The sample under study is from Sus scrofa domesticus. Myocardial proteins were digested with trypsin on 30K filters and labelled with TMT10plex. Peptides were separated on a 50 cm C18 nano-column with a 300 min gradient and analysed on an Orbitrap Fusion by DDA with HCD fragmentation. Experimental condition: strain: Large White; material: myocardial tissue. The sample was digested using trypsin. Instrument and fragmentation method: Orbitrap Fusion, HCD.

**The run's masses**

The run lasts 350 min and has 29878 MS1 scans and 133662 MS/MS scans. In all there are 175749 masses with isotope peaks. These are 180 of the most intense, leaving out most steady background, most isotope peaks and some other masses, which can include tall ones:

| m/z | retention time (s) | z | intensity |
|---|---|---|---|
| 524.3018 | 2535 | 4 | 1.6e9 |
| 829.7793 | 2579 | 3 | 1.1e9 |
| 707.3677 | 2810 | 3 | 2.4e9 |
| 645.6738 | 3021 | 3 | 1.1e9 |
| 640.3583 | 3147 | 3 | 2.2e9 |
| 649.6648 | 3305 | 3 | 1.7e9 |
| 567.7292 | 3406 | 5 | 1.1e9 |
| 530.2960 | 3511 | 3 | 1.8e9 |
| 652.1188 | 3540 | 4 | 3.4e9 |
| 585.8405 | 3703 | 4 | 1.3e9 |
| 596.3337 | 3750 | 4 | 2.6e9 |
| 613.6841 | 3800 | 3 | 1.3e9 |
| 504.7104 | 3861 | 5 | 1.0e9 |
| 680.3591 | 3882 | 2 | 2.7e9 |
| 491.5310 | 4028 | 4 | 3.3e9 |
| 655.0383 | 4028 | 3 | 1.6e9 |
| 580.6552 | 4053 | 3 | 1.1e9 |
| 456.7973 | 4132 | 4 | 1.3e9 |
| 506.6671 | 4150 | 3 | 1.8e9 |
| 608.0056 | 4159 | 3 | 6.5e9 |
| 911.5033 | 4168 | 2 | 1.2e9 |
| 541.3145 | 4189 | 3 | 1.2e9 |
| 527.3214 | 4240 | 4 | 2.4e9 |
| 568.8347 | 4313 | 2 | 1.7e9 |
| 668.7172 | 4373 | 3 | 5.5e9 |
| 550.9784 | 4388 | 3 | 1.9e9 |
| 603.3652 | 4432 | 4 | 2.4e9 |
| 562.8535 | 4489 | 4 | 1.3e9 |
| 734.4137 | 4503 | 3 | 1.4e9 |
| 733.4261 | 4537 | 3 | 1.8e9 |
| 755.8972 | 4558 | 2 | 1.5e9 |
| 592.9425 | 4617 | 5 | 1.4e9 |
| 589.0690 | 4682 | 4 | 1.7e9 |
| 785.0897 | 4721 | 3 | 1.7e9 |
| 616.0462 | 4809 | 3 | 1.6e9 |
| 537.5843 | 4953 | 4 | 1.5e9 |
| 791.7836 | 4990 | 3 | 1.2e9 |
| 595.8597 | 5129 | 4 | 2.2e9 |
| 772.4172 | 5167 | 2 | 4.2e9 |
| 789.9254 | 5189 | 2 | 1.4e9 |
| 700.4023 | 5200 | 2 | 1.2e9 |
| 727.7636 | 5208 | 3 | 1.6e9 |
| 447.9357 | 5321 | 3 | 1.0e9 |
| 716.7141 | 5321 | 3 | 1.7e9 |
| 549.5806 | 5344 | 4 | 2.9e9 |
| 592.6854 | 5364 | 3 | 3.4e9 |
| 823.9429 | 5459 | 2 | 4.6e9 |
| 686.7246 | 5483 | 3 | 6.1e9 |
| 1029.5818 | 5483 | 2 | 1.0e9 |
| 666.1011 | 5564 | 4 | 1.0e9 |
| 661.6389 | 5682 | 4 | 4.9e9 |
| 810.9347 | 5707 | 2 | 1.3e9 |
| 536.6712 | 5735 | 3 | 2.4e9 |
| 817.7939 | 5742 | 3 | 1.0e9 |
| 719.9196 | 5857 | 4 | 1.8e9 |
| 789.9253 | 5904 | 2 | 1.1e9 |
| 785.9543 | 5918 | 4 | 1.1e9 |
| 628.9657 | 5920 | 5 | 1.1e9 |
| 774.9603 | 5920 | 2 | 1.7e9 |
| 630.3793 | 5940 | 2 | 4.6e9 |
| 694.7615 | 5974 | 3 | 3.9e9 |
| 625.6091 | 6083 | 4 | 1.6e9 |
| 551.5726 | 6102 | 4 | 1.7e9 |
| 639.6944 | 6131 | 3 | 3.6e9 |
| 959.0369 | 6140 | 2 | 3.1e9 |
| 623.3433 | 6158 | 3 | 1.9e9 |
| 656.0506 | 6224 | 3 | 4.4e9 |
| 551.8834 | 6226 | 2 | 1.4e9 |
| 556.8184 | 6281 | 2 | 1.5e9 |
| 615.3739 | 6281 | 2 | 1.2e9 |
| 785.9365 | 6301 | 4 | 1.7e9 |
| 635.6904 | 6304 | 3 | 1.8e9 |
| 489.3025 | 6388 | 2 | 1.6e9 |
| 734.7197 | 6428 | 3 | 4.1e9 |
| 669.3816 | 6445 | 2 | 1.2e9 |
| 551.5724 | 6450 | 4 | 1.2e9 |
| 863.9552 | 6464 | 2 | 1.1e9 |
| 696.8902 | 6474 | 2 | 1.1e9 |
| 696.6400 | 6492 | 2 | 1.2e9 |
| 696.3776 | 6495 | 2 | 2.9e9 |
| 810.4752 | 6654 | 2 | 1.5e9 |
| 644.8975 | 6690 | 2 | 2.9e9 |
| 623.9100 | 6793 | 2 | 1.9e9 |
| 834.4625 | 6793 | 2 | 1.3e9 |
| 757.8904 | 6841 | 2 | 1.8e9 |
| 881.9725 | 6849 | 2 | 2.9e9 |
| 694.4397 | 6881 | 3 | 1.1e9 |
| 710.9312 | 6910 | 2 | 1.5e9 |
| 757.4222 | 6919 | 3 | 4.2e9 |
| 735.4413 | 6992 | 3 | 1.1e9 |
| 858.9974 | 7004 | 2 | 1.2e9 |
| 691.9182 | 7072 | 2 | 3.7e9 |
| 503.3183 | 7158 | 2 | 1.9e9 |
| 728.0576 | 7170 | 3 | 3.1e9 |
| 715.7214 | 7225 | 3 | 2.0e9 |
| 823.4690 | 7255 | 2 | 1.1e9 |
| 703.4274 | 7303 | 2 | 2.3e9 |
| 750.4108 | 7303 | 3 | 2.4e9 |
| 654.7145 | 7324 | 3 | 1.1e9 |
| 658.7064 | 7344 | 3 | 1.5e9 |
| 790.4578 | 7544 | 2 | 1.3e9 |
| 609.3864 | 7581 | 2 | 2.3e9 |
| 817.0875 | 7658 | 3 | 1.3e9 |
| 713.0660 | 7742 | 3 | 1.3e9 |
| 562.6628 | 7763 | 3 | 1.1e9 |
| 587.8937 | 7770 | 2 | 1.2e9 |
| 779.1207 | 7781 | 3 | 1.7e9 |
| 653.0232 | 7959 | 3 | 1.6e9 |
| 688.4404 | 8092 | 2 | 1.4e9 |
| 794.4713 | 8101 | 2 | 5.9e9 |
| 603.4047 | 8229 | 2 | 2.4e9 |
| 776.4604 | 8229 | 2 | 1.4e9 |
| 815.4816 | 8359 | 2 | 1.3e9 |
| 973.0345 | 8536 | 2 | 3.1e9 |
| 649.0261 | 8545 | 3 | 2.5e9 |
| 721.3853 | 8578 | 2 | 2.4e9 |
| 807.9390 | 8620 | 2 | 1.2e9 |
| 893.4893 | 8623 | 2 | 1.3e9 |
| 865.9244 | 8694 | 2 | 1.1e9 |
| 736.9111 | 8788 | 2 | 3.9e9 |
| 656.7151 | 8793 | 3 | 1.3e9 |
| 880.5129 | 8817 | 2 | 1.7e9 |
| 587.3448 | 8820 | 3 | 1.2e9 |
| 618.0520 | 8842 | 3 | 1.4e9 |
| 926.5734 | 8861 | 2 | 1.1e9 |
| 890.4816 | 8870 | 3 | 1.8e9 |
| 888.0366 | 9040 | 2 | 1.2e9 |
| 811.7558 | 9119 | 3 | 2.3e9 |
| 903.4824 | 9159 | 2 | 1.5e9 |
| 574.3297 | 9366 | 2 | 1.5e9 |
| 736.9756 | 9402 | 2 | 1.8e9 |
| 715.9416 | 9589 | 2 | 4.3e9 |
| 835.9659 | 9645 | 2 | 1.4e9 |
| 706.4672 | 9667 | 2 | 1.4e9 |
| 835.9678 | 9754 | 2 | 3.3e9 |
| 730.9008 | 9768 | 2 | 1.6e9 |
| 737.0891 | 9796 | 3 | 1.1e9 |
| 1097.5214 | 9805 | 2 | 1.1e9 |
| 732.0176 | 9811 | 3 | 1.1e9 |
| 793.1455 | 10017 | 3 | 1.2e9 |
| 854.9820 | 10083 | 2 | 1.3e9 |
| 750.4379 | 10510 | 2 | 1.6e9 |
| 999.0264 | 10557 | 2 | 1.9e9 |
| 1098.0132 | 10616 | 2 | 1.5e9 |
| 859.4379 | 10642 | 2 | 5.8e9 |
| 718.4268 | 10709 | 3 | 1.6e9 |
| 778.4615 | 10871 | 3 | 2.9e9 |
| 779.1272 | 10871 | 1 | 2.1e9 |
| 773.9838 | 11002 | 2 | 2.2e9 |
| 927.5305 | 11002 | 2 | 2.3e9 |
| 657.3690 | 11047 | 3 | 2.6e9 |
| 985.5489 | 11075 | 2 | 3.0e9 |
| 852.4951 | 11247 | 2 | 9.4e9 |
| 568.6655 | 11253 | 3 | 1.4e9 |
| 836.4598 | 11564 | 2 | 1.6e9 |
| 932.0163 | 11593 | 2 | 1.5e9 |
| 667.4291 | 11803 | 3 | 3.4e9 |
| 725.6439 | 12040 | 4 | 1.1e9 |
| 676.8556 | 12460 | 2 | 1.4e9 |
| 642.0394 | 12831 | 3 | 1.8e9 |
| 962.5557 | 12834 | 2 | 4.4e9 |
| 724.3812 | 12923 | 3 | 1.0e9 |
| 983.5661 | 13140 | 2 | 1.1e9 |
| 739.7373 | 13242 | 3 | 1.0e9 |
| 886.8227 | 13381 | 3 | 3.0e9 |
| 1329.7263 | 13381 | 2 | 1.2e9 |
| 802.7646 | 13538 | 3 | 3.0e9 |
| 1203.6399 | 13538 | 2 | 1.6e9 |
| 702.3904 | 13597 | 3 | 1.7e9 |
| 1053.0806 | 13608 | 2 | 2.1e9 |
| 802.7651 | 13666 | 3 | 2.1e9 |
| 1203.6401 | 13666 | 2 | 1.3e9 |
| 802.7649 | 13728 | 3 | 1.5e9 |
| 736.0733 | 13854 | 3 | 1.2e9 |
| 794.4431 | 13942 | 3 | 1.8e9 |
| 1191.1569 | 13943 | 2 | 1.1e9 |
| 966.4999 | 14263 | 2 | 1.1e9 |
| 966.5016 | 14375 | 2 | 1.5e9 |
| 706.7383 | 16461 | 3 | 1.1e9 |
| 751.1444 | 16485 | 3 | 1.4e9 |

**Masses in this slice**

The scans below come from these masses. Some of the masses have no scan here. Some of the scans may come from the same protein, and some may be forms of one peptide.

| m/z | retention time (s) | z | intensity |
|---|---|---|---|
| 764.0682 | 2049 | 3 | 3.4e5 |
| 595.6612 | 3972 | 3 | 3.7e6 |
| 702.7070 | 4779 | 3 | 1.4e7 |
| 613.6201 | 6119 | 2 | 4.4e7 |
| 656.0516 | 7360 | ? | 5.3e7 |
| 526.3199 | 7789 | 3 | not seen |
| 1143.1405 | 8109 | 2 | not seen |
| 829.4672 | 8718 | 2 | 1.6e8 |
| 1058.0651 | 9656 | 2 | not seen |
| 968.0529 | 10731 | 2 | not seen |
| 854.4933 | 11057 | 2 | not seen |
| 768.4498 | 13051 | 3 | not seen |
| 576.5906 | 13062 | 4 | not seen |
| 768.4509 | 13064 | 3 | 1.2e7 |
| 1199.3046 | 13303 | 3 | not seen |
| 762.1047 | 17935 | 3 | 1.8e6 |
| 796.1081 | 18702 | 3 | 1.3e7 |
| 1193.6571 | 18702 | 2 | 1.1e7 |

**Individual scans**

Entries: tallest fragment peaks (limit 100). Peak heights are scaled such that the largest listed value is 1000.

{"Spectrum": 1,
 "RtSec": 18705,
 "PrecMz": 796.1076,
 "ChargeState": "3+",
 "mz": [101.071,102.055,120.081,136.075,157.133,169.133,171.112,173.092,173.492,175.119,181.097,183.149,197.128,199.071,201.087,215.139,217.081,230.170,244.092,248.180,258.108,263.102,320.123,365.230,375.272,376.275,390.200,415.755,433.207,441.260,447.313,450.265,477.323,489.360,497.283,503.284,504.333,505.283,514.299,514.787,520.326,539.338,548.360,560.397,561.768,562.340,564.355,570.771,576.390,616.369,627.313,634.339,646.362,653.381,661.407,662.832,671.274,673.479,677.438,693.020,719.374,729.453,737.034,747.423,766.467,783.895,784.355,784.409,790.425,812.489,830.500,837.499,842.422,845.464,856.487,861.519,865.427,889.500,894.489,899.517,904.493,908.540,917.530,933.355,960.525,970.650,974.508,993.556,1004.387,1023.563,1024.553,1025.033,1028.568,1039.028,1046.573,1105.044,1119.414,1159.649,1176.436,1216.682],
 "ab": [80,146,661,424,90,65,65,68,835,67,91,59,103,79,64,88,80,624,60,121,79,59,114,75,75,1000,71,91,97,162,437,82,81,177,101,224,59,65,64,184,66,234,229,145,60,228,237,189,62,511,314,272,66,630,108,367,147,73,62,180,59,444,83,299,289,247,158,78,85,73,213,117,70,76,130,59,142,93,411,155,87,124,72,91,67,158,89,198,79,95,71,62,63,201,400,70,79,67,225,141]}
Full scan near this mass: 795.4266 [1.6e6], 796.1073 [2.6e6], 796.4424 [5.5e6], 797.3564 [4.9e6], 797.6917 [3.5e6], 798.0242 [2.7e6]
Best match: [TMT6plex]-C[Carbamidomethyl]LLLTSELGFDAAINYK[TMT6plex]
Confidence in the match: 99%
Ions assigned:
mz,ion
376.28,y1
539.34,y2
653.38,y3
766.47,y4
837.50,y5
908.54,y6
1023.56,y7
390.20,b1
503.28,b2
616.37,b3
729.45,b4
830.50,b5
917.53,b6
1046.57,b7
1159.65,b8
1216.68,b9
812.49,b5-H2O
899.52,b6-H2O
1028.57,b7-H2O
790.43,prec-NH3(3+)
258.11,internal-DAA
320.12,internal-GFD
433.21,internal-LGFD
102.06,Imm-E
120.08,Imm-F
136.08,Imm-Y
230.17,cleaved tag

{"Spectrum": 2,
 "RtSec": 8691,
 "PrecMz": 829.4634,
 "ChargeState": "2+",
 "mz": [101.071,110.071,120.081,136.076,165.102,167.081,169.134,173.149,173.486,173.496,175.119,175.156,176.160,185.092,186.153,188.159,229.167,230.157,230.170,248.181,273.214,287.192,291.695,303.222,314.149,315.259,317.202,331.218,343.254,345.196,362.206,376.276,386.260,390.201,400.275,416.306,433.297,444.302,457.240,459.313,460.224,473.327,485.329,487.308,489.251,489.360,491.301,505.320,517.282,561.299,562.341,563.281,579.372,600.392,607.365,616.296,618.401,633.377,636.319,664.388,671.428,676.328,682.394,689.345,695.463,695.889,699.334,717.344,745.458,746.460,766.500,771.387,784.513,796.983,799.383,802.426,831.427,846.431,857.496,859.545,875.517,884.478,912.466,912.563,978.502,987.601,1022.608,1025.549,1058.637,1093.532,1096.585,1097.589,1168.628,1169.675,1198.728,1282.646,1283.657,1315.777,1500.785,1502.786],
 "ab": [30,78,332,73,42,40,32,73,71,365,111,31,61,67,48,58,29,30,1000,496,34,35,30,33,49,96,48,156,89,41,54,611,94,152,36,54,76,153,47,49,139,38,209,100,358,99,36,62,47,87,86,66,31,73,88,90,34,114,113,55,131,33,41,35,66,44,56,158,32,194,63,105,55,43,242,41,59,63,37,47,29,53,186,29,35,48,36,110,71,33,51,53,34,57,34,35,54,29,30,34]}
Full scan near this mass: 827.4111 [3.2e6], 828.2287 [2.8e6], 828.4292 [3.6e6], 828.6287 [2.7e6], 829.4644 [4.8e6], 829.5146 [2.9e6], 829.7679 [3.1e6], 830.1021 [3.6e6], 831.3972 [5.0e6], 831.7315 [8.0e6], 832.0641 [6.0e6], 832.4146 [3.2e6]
Best match: [TMT6plex]-SGDFYILAADK[TMT6plex]
Confidence in the match: 99%
Ions assigned:
mz,ion
376.28,y1
491.30,y2
562.34,y3
633.38,y4
746.46,y5
859.55,y6
1022.61,y7
1169.68,y8
317.20,b1
489.25,b3
636.32,b4
799.38,b5
912.47,b6
1025.55,b7
1096.59,b8
1282.65,b10
771.39,a5
120.08,Imm-F
136.08,Imm-Y
230.17,cleaved tag
1097.59,b8+i
1283.66,b10+i

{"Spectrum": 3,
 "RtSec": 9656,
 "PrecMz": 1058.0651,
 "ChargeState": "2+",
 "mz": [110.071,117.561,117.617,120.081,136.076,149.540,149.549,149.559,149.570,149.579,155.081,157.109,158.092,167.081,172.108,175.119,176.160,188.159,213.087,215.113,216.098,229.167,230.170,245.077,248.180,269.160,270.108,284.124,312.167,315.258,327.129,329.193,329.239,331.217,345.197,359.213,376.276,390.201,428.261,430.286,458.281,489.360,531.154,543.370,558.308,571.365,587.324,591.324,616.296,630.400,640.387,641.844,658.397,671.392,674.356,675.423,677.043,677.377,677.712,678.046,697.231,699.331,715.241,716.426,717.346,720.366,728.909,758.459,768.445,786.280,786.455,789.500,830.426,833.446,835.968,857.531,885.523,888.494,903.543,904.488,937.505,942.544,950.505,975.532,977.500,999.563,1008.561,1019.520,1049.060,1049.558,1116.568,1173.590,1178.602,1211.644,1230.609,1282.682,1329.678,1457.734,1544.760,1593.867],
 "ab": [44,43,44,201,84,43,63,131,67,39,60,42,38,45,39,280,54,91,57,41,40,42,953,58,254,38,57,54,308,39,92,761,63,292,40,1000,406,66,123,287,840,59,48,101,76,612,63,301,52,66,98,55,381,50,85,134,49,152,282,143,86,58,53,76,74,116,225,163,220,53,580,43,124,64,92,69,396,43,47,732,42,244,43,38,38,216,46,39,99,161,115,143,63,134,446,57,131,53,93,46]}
Best match: [TMT6plex]-EVLSQVGGPDALEYVPGR
Confidence in the match: 99%
Ions assigned:
mz,ion
175.12,y1
329.19,y3
428.26,y4
591.32,y5
720.37,y6
833.45,y7
904.49,y8
1019.52,y9
1116.57,y10
1173.59,y11
1230.61,y12
1329.68,y13
1457.73,y14
1544.76,y15
359.21,b1
458.28,b2
571.37,b3
658.40,b4
786.46,b5
885.52,b6
942.54,b7
999.56,b8
1211.64,b10
1282.68,b11
157.11,y1-H2O
158.09,y1-NH3
215.11,y2-NH3
312.17,y3-NH3
640.39,b4-H2O
768.45,b5-H2O
331.22,a1
430.29,a2
543.37,a3
630.40,a4
758.46,a5
857.53,a6
1049.06,prec-H2O(2+)
1049.56,prec-NH3(2+)
155.08,internal-GP
213.09,internal-PD
216.10,internal-SQ
270.11,internal-GPD
284.12,internal-PDA
327.13,internal-GGPD
136.08,Imm-Y
230.17,cleaved tag

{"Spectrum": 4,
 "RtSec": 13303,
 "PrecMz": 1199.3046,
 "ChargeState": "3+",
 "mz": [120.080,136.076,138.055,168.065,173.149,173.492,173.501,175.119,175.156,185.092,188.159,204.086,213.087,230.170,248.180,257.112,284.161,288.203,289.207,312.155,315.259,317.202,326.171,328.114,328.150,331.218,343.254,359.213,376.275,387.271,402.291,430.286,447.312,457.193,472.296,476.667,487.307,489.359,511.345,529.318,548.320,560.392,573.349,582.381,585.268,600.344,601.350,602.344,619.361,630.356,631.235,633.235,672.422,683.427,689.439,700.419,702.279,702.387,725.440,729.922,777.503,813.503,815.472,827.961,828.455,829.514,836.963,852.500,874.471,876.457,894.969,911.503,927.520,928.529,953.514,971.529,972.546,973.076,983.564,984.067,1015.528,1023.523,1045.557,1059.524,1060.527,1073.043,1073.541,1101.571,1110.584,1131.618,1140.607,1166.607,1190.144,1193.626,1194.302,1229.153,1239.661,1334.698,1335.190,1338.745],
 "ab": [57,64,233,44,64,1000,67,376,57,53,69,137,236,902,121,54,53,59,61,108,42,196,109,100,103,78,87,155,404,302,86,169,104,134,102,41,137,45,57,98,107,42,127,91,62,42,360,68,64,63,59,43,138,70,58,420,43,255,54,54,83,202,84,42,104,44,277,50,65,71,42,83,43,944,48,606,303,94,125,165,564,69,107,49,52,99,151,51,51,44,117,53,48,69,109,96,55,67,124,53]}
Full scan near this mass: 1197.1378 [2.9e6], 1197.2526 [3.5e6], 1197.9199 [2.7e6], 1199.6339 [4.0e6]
Best match: [TMT6plex]-SLGNVIDPDVVIN[Deamidated]GGQDQSK[TMT6plex]EPPFGADVLR
Confidence in the match: 90%
Ions assigned:
mz,ion
175.12,y1
288.20,y2
387.27,y3
630.36,y6
874.47,y8
971.53,y9
836.96,y13(2+)
1015.53,y17(2+)
1073.04,y18(2+)
1334.70,y23(2+)
317.20,b1
430.29,b2
487.31,b3
601.35,b4
700.42,b5
813.50,b6
928.53,b7
1140.61,b9
1338.75,b11
953.51,y9-H2O
827.96,y13-H2O(2+)
828.46,y13-NH3(2+)
911.50,b7-NH3
289.21,a1
402.29,a2
672.42,a5
1193.63,prec-NH3(3+)
185.09,internal-DP-CO
213.09,internal-DP
312.16,internal-PDV
326.17,internal-IDP
328.11,internal-DPD
585.27,internal-PPFGAD
120.08,Imm-F
230.17,cleaved tag
1073.54,y18(2+)+i
1335.19,y23(2+)+i

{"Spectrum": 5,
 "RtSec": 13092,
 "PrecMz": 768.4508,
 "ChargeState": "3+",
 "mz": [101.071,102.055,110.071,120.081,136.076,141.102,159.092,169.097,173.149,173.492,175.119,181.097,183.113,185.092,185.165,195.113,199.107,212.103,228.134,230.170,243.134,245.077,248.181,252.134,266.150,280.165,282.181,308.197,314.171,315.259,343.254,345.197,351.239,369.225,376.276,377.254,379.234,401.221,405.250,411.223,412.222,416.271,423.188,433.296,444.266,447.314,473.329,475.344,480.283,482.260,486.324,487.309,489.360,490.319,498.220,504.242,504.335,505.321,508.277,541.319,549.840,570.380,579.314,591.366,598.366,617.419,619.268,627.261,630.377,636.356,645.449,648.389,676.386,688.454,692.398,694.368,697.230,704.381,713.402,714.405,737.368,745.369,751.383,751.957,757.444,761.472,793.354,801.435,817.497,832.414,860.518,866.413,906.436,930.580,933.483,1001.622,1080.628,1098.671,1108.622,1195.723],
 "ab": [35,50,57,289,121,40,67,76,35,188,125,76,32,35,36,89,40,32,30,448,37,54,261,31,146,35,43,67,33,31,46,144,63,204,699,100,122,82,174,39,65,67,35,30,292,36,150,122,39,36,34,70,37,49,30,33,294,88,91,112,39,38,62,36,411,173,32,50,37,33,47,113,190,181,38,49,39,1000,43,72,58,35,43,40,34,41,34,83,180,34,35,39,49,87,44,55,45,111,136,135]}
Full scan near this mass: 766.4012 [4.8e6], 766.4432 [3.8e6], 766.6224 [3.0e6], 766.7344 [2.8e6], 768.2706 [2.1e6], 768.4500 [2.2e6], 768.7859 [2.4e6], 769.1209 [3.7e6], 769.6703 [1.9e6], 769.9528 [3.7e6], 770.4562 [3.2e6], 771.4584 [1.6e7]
Best match: [TMT6plex]-DVPYPPPLPPAIEAIQK[TMT6plex]
Confidence in the match: 99%
Ions assigned:
mz,ion
376.28,y1
504.34,y2
617.42,y3
688.45,y4
817.50,y5
930.58,y6
1001.62,y7
1098.67,y8
549.84,y8(2+)
1195.72,y9
598.37,y9(2+)
751.96,y12(2+)
345.20,b1
444.27,b2
541.32,b3
704.38,b4
801.44,b5
1108.62,b8
486.32,y2-H2O
487.31,y2-NH3
416.27,a2
676.39,a4
1080.63,a8
141.10,internal-PA-CO
169.10,internal-PA
195.11,internal-PP
243.13,internal-IE
266.15,internal-PPA
282.18,internal-PAI
308.20,internal-PPL
314.17,internal-AIE
379.23,internal-LPPA
405.25,internal-PPPL
411.22,internal-PAIE
482.26,internal-PAIEA
508.28,internal-PPAIE
579.31,internal-PPAIEA
101.07,Imm-Q
102.06,Imm-E
136.08,Imm-Y
230.17,cleaved tag

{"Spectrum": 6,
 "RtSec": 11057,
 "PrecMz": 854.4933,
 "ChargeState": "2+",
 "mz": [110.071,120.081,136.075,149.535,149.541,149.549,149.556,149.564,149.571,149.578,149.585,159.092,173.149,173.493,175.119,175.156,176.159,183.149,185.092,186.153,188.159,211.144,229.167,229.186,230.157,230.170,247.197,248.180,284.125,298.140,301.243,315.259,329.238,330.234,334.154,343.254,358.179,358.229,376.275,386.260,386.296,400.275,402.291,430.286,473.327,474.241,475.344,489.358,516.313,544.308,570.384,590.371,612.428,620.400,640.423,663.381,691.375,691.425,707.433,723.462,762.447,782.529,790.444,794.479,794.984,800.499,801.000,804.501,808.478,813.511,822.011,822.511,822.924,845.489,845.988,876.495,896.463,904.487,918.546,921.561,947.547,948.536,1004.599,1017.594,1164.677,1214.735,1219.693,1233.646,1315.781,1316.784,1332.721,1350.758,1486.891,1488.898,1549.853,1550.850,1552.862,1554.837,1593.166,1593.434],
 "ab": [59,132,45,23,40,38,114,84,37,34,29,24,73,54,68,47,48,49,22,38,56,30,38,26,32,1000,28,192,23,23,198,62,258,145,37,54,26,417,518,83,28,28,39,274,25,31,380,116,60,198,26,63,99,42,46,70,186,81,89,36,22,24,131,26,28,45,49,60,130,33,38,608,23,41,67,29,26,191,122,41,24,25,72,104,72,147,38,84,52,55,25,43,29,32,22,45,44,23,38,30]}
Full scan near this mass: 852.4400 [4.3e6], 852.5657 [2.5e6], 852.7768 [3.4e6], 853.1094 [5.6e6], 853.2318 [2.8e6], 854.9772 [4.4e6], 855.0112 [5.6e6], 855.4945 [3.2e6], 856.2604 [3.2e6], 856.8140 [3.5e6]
Best match: [TMT6plex]-QWFVNITDVK[TMT6plex]
Confidence in the match: 99%
Ions assigned:
mz,ion
376.28,y1
475.34,y2
590.37,y3
691.43,y4
804.50,y5
918.55,y6
1164.68,y8
1350.76,y9
358.23,b1
544.31,b2
691.38,b3
790.44,b4
904.49,b5
1233.65,b8
1332.72,b9
330.23,a1
516.31,a2
663.38,a3
762.45,a4
876.50,a5
845.49,prec-H2O(2+)
845.99,prec-NH3(2+)
120.08,Imm-F
159.09,Imm-W
230.17,cleaved tag
Further peaks fit a co-eluting peptide: [TMT6plex]-VTPIM[Oxidation]ITSMLK[TMT6plex] [z=2] - b2 430.29, y2 489.36, y3 620.40, b4 640.42, y4 707.43, y5 808.48, y6 921.56

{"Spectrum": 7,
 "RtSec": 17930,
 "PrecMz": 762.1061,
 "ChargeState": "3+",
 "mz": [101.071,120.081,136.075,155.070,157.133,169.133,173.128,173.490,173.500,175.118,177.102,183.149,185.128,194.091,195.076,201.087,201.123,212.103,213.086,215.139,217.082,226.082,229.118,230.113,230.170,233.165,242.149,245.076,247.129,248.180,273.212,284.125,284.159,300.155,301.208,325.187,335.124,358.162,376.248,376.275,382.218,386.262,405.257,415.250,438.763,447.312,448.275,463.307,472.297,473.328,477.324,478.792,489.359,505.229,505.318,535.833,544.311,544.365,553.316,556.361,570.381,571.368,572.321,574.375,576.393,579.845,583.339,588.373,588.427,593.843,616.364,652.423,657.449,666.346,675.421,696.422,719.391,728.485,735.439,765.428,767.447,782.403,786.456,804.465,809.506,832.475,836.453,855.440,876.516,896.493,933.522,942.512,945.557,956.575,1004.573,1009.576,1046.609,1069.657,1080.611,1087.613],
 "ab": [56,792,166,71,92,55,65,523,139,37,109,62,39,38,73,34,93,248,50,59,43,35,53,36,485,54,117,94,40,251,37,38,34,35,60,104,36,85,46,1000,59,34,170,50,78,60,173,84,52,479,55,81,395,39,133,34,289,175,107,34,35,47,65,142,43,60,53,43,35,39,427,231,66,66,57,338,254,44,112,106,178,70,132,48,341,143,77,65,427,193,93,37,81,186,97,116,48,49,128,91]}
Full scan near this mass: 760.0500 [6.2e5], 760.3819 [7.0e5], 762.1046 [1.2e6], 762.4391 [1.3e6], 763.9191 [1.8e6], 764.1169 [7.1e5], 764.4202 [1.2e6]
Best match: [TMT6plex]-AFPAFLQTVALEDYLK[TMT6plex]
Confidence in the match: 99%
Ions assigned:
mz,ion
376.28,y1
489.36,y2
652.42,y3
767.45,y4
896.49,y5
1009.58,y6
1080.61,y7
301.21,b1
448.28,b2
616.36,b4
876.52,b6
1004.57,b7
1087.61,b8-H2O
273.21,a1
588.37,a4
358.16,internal-LED
101.07,Imm-Q
120.08,Imm-F
136.08,Imm-Y
230.17,cleaved tag

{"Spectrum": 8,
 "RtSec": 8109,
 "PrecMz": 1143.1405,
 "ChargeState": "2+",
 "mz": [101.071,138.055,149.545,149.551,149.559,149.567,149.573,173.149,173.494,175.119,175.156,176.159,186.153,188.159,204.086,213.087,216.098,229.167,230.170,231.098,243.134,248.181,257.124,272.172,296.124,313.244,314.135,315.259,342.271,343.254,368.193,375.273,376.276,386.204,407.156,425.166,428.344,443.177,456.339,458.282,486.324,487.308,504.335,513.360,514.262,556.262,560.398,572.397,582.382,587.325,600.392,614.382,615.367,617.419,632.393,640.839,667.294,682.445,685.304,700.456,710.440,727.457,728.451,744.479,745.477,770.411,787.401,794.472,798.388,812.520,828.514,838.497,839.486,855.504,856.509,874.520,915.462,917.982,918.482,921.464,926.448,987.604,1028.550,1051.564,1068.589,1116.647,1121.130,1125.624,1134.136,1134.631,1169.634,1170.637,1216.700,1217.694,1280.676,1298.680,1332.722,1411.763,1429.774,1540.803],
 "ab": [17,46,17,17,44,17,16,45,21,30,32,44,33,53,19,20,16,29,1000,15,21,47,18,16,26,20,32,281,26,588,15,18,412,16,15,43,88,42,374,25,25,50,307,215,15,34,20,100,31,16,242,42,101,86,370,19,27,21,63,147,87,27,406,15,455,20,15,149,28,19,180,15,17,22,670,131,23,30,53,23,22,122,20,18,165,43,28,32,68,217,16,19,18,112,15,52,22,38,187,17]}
Best match: [TMT6plex]-LLGSQQPDTELEIQQK[TMT6plex]
Confidence in the match: 99%
Ions assigned:
mz,ion
376.28,y1
504.34,y2
632.39,y3
745.48,y4
874.52,y5
987.60,y6
1116.65,y7
1217.69,y8
1332.72,y9
1429.77,y10
343.25,b1
456.34,b2
513.36,b3
600.39,b4
728.45,b5
856.51,b6
1068.59,b8
1169.63,b9
1298.68,b10
1411.76,b11
1540.80,b12
486.32,y2-H2O
487.31,y2-NH3
614.38,y3-H2O
615.37,y3-NH3
770.41,y11-H2O(2+)
582.38,b4-H2O
710.44,b5-H2O
838.50,b6-H2O
839.49,b6-NH3
1051.56,b8-NH3
1280.68,b10-H2O
315.26,a1
428.34,a2
572.40,a4
700.46,a5
828.51,a6
1134.14,prec-H2O(2+)
1134.63,prec-NH3(2+)
213.09,internal-PD
216.10,internal-SQ
231.10,internal-TE
243.13,internal-EL
257.12,internal-QQ
296.12,internal-PDT-H2O
314.14,internal-PDT
386.20,internal-LGSQ
443.18,internal-PDTE
556.26,internal-PDTEL
685.30,internal-PDTELE
101.07,Imm-Q
230.17,cleaved tag
1170.64,b9+i

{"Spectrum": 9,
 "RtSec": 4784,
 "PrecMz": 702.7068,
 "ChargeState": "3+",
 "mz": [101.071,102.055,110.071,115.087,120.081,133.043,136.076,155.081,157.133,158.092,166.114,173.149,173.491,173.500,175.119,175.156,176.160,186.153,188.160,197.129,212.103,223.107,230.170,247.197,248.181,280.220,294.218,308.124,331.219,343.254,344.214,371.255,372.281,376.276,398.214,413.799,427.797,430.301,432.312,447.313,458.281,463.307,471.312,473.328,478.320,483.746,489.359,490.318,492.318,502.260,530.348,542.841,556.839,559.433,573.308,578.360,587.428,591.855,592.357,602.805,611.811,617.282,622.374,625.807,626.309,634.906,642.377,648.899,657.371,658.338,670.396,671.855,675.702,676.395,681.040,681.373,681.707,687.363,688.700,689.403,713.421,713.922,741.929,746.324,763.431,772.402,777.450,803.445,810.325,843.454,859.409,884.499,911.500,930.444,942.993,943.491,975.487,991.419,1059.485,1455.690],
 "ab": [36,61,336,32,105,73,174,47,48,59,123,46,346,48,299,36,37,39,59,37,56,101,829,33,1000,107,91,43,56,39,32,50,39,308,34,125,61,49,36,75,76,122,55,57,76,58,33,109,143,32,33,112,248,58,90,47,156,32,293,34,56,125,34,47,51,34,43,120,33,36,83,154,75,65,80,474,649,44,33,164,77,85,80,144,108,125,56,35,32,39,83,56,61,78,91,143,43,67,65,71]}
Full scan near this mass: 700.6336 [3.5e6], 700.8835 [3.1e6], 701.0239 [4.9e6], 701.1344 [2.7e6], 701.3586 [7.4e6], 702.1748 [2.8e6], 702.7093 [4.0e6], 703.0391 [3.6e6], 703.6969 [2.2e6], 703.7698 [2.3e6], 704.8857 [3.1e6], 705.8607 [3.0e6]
Best match: [TMT6plex]-K[TMT6plex]PGLEEAIEGAC[Carbamidomethyl]AM[Oxidation]R
Confidence in the match: 99%
Ions assigned:
mz,ion
175.12,y1
810.33,y7
587.43,b1
294.22,b1(2+)
371.26,b3(2+)
427.80,b4(2+)
492.32,b5(2+)
556.84,b6(2+)
592.36,b7(2+)
648.90,b8(2+)
713.42,b9(2+)
741.93,b10(2+)
777.45,b11(2+)
158.09,y1-NH3
617.28,y6-CH4SO
746.32,y7-CH4SO
859.41,y8-CH4SO
930.44,y9-CH4SO
1059.49,y10-CH4SO
1455.69,y14-CH4SO
559.43,a1
681.37,prec-CH4SO(3+)
102.06,Imm-E
133.04,Imm-C(cam)
230.17,cleaved tag
681.71,prec-CH4SO(3+)+i
713.92,b9(2+)+i

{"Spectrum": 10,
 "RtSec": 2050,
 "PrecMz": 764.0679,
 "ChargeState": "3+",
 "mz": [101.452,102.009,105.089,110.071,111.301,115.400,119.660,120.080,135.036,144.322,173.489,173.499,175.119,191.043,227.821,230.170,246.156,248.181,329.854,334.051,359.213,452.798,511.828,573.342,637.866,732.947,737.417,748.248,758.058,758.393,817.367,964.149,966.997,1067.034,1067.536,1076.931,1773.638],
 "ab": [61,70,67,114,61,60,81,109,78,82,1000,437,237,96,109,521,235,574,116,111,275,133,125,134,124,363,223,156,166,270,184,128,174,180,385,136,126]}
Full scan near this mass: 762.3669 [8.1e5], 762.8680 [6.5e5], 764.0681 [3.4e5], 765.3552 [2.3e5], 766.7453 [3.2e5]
Best match: [TMT6plex]-ELTGQAASK[TMT6plex]EPESEEAR
Confidence in the match: 85%
Ions assigned:
mz,ion
175.12,y1
246.16,y2
817.37,y7
359.21,b1
573.34,b3
737.42,b10(2+)
758.06,prec-H2O(3+)
758.39,prec-NH3(3+)
230.17,cleaved tag

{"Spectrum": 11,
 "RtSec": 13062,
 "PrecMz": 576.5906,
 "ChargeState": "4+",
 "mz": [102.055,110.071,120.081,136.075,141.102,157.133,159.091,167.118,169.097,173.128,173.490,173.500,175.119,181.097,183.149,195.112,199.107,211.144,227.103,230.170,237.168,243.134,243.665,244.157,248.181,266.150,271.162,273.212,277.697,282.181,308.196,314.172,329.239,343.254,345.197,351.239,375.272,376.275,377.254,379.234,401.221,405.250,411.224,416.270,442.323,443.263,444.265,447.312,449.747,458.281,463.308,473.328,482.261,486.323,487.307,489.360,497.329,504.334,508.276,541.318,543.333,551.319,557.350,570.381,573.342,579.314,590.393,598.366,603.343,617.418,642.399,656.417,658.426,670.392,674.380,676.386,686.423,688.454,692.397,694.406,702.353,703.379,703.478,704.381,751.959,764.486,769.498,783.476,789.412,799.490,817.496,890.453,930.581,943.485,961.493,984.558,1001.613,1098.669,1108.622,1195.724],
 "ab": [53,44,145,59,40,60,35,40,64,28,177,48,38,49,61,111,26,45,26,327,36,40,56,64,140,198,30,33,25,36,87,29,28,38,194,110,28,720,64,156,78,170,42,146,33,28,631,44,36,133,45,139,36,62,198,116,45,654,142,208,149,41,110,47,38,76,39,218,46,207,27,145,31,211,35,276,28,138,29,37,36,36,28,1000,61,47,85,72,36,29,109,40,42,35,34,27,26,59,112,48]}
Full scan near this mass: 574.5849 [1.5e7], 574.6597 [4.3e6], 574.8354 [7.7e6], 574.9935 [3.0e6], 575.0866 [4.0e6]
The same neutral mass as scan 5, in a different charge state and at about the same time. Shared peaks include that scan's y4, y5, y6, y7, y8, y9, y9(2+) and y12(2+).
Best match: [TMT6plex]-DVPYPPPLPPAIEAIQK[TMT6plex]
Confidence in the match: 99%
Ions assigned:
mz,ion
376.28,y1
504.33,y2
617.42,y3
688.45,y4
817.50,y5
930.58,y6
1001.61,y7
1098.67,y8
1195.72,y9
598.37,y9(2+)
751.96,y12(2+)
345.20,b1
444.27,b2
541.32,b3
704.38,b4
1108.62,b8
486.32,y2-H2O
487.31,y2-NH3
244.16,y2-NH3(2+)
799.49,y5-H2O
416.27,a2
676.39,a4
141.10,internal-PA-CO
167.12,internal-PP-CO
169.10,internal-PA
183.15,internal-PL-CO
195.11,internal-PP
211.14,internal-PL
243.13,internal-IE
266.15,internal-PPA
282.18,internal-PAI
308.20,internal-PPL
314.17,internal-AIE
379.23,internal-LPPA
405.25,internal-PPPL
411.22,internal-PAIE
482.26,internal-PAIEA
508.28,internal-PPAIE
573.34,internal-PPLPPA
579.31,internal-PPAIEA
102.06,Imm-E
136.08,Imm-Y
230.17,cleaved tag
Further peaks fit a co-eluting peptide: [TMT6plex]-VVDLLATDADIISR [z=3] - y1 175.12, b3 543.33, y5 603.34, b4 656.42, y6 674.38, b5 769.50, y7 789.41, y8 890.45, y9 961.49

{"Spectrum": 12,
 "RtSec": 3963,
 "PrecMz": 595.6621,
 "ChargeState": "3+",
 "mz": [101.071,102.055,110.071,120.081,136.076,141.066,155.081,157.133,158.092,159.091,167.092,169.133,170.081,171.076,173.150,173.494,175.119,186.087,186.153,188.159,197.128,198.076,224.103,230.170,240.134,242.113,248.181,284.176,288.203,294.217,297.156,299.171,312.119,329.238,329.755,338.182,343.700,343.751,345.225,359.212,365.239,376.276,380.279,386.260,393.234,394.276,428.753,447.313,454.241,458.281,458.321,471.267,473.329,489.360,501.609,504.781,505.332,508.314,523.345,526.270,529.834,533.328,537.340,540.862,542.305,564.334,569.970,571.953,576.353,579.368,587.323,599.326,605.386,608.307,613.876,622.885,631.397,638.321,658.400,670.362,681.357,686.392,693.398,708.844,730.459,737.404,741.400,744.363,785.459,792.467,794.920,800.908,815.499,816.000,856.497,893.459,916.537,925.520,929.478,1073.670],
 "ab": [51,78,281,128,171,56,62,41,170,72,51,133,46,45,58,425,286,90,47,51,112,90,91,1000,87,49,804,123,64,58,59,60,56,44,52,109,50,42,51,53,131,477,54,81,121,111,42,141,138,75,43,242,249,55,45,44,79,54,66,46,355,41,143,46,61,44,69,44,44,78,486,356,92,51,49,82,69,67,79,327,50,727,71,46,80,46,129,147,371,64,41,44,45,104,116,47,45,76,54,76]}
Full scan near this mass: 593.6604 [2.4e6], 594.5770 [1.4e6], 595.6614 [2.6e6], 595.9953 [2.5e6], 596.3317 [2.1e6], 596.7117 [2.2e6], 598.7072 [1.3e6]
Best match: [TMT6plex]-EVEVVASTAAGAPAQR
Confidence in the match: 99%
Ions assigned:
mz,ion
175.12,y1
471.27,y4
542.31,y5
599.33,y6
670.36,y7
741.40,y8
929.48,y10
359.21,b1
458.28,b2
587.32,b3
686.39,b4
785.46,b5
856.50,b6
158.09,y1-NH3
454.24,y4-NH3
925.52,b7-H2O
658.40,a4
240.13,internal-APA
297.16,internal-PAQ
101.07,Imm-Q
102.06,Imm-E
230.17,cleaved tag

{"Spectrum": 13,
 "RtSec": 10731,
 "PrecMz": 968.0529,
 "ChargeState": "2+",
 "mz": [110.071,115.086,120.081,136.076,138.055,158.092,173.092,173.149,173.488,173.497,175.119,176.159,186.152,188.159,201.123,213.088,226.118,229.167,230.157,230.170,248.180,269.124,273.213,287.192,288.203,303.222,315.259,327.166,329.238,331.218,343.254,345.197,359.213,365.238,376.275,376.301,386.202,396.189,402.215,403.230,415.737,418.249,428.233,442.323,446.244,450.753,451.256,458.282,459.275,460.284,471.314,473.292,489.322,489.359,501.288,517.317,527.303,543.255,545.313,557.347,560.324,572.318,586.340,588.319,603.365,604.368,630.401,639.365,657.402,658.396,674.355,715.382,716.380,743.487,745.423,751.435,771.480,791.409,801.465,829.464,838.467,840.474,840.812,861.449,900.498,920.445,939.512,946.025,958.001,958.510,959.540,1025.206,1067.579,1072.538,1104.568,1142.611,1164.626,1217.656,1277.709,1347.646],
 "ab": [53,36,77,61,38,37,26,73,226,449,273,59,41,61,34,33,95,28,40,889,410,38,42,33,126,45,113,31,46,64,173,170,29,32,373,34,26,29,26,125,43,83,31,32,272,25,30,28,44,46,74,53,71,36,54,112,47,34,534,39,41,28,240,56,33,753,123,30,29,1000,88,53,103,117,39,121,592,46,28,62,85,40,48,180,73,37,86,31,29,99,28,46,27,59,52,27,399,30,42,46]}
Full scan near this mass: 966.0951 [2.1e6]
Best match: [TMT6plex]-DTVLLPQTSFPMK[TMT6plex]
Confidence in the match: 99%
Ions assigned:
mz,ion
376.28,y1
604.37,y3
751.44,y4
838.47,y5
939.51,y6
1067.58,y7
1164.63,y8
1277.71,y9
639.37,y9(2+)
345.20,b1
446.24,b2
545.31,b3
658.40,b4
771.48,b5
428.23,b2-H2O
527.30,b3-H2O
418.25,a2
517.32,a3
630.40,a4
743.49,a5
959.54,prec-NH3(2+)
201.12,internal-TV
226.12,internal-PQ
327.17,internal-PQT
120.08,Imm-F
230.17,cleaved tag
Further peaks fit a co-eluting peptide: [TMT6plex]-TQEQLALEMAELTAR [z=2] - y1 175.12, b2 459.28, y4 460.28, b3 588.32, b4 716.38, y7 791.41, b5 829.46, b6 900.50, y8 920.45, y10 1104.57, y11 1217.66

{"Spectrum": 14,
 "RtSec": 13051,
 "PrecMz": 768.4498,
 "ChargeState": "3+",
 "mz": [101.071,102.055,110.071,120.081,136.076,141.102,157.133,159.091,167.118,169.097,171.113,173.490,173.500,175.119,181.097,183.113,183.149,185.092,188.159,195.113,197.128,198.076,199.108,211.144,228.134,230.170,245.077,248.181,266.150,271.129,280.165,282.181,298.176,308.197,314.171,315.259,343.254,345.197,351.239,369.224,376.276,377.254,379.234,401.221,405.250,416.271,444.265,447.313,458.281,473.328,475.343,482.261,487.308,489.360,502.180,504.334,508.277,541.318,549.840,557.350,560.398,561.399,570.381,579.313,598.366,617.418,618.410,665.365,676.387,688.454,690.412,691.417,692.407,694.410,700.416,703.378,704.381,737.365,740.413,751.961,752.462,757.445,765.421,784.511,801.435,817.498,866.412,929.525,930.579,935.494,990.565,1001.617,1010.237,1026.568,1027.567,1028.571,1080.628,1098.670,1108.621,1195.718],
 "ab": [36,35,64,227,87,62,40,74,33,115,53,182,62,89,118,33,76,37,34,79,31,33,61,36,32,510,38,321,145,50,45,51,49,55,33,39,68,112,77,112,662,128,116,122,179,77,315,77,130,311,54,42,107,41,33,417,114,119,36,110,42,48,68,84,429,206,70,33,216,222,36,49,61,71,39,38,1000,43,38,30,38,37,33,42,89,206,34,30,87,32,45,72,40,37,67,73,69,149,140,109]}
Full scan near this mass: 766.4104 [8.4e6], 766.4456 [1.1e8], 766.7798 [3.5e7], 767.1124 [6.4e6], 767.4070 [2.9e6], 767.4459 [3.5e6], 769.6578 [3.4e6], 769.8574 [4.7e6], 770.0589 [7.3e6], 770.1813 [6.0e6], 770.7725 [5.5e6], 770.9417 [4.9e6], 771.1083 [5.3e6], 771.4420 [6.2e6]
Same precursor as scan 5. Shared peaks include that scan's y5, y6, y7, y8, y8(2+), y9, y9(2+) and y12(2+).
Best match: [TMT6plex]-DVPYPPPLPPAIEAIQK[TMT6plex]
Confidence in the match: 99%
Ions assigned:
mz,ion
376.28,y1
504.33,y2
617.42,y3
688.45,y4
817.50,y5
930.58,y6
1001.62,y7
1098.67,y8
549.84,y8(2+)
1195.72,y9
598.37,y9(2+)
751.96,y12(2+)
345.20,b1
444.27,b2
541.32,b3
704.38,b4
801.44,b5
1108.62,b8
487.31,y2-NH3
416.27,a2
676.39,a4
1080.63,a8
141.10,internal-PA-CO
167.12,internal-PP-CO
169.10,internal-PA
183.15,internal-PL-CO
195.11,internal-PP
197.13,internal-VP
211.14,internal-PL
266.15,internal-PPA
282.18,internal-PAI
308.20,internal-PPL
314.17,internal-AIE
379.23,internal-LPPA
405.25,internal-PPPL
482.26,internal-PAIEA
508.28,internal-PPAIE
579.31,internal-PPAIEA
665.37,internal-PYPPPL
101.07,Imm-Q
102.06,Imm-E
136.08,Imm-Y
230.17,cleaved tag
752.46,y12(2+)+i

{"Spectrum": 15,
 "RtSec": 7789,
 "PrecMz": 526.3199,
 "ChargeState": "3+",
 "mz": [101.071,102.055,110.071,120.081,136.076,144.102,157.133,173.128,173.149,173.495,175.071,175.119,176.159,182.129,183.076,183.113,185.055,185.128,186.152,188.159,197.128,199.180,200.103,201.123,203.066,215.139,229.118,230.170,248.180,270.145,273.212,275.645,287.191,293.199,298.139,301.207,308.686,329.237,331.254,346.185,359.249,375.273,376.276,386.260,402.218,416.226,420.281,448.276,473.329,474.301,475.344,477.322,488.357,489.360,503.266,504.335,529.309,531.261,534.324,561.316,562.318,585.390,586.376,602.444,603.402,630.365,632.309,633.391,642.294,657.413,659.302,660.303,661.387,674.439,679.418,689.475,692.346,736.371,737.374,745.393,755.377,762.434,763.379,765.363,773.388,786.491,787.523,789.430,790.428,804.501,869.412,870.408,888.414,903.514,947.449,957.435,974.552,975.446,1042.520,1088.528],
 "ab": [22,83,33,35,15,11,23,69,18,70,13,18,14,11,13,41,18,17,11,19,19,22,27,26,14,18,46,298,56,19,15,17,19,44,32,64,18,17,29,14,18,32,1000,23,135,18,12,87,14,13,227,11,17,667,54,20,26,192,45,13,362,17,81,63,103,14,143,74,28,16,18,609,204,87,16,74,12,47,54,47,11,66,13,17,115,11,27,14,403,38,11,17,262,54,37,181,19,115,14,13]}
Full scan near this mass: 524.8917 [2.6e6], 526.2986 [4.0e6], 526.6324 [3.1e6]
Best match: [TMT6plex]-AFNVELAQVK[TMT6plex]
Confidence in the match: 99%
Ions assigned:
mz,ion
376.28,y1
475.34,y2
603.40,y3
674.44,y4
787.52,y5
301.21,b1
448.28,b2
562.32,b3
661.39,b4
790.43,b5
903.51,b6
974.55,b7
359.25,y1-NH3
585.39,y3-H2O
586.38,y3-NH3
657.41,y4-NH3
630.37,y9-NH3(2+)
273.21,a1
420.28,a2
534.32,a3
633.39,a4
762.43,a5
101.07,Imm-Q
102.06,Imm-E
120.08,Imm-F
230.17,cleaved tag
Further peaks fit a co-eluting peptide: [TMT6plex]-GDEELDSLIK[TMT6plex] [z=3] - b2 402.22, y2 489.36, b3 531.26, y3 602.44, b4 660.30, y4 689.48, b5 773.39, y5 804.50, b6 888.41, b7 975.45, b8 1088.53

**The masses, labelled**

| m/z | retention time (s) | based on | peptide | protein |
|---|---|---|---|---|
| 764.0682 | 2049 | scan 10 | [TMT6plex]-ELTGQAASK[TMT6plex]EPESEEAR | KANK2 |
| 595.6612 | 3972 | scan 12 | [TMT6plex]-EVEVVASTAAGAPAQR | KANK2 |
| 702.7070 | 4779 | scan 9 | [TMT6plex]-K[TMT6plex]PGLEEAIEGAC[Carbamidomethyl]AM[Oxidation]R | IARS2 |
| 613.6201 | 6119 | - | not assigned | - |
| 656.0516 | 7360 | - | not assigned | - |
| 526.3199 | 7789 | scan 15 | [TMT6plex]-AFNVELAQVK[TMT6plex] | NADH dehydrogenase (ubiquinone) complex I, assembly factor 6 (A0A4X1U0B8) |
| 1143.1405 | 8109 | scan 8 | [TMT6plex]-LLGSQQPDTELEIQQK[TMT6plex] | IARS2 |
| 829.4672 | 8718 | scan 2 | [TMT6plex]-SGDFYILAADK[TMT6plex] | IARS2 |
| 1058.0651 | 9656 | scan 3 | [TMT6plex]-EVLSQVGGPDALEYVPGR | IARS2 |
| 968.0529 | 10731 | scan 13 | [TMT6plex]-DTVLLPQTSFPMK[TMT6plex] | IARS2 |
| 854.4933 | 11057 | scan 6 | [TMT6plex]-QWFVNITDVK[TMT6plex] | IARS2 |
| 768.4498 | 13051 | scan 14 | [TMT6plex]-DVPYPPPLPPAIEAIQK[TMT6plex] | PTGR2 |
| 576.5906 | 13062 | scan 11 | [TMT6plex]-DVPYPPPLPPAIEAIQK[TMT6plex] | PTGR2 |
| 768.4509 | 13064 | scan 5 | [TMT6plex]-DVPYPPPLPPAIEAIQK[TMT6plex] | PTGR2 |
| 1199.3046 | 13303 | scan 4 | [TMT6plex]-SLGNVIDPDVVIN[Deamidated]GGQDQSK[TMT6plex]EPPFGADVLR | IARS2 |
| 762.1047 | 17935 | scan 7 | [TMT6plex]-AFPAFLQTVALEDYLK[TMT6plex] | NADH dehydrogenase (ubiquinone) complex I, assembly factor 6 (A0A4X1U0B8) |
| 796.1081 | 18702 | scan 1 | [TMT6plex]-C[Carbamidomethyl]LLLTSELGFDAAINYK[TMT6plex] | PTGR2 |
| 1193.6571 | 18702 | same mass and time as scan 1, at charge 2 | [TMT6plex]-C[Carbamidomethyl]LLLTSELGFDAAINYK[TMT6plex] | PTGR2 |

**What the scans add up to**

- Scans 1, 5, 11 and 14: 2 peptides of Prostaglandin reductase 2 (PTGR2, A0A8D0QAL7). These scans cover residues 193-209 and 262-278 of its 351 residues.
- Scans 2, 3, 4, 6, 8, 9 and 13: 7 peptides of Isoleucine--tRNA ligase, mitochondrial (IARS2, A0A480QG80). These scans cover residues 62-90, 326-336, 480-489, 577-594, 668-697 and 872-886 of its 1012 residues.
- Scans 7 and 15: 2 peptides of NADH dehydrogenase (ubiquinone) complex I, assembly factor 6 (A0A4X1U0B8). These scans cover residues 92-101 and 284-299 of its 344 residues.
- Scans 10 and 12: 2 peptides of KN motif and ankyrin repeat domain-containing protein 2 (KANK2, A0A4X1VJ09). These scans cover residues 338-353 and 497-513 of its 948 residues.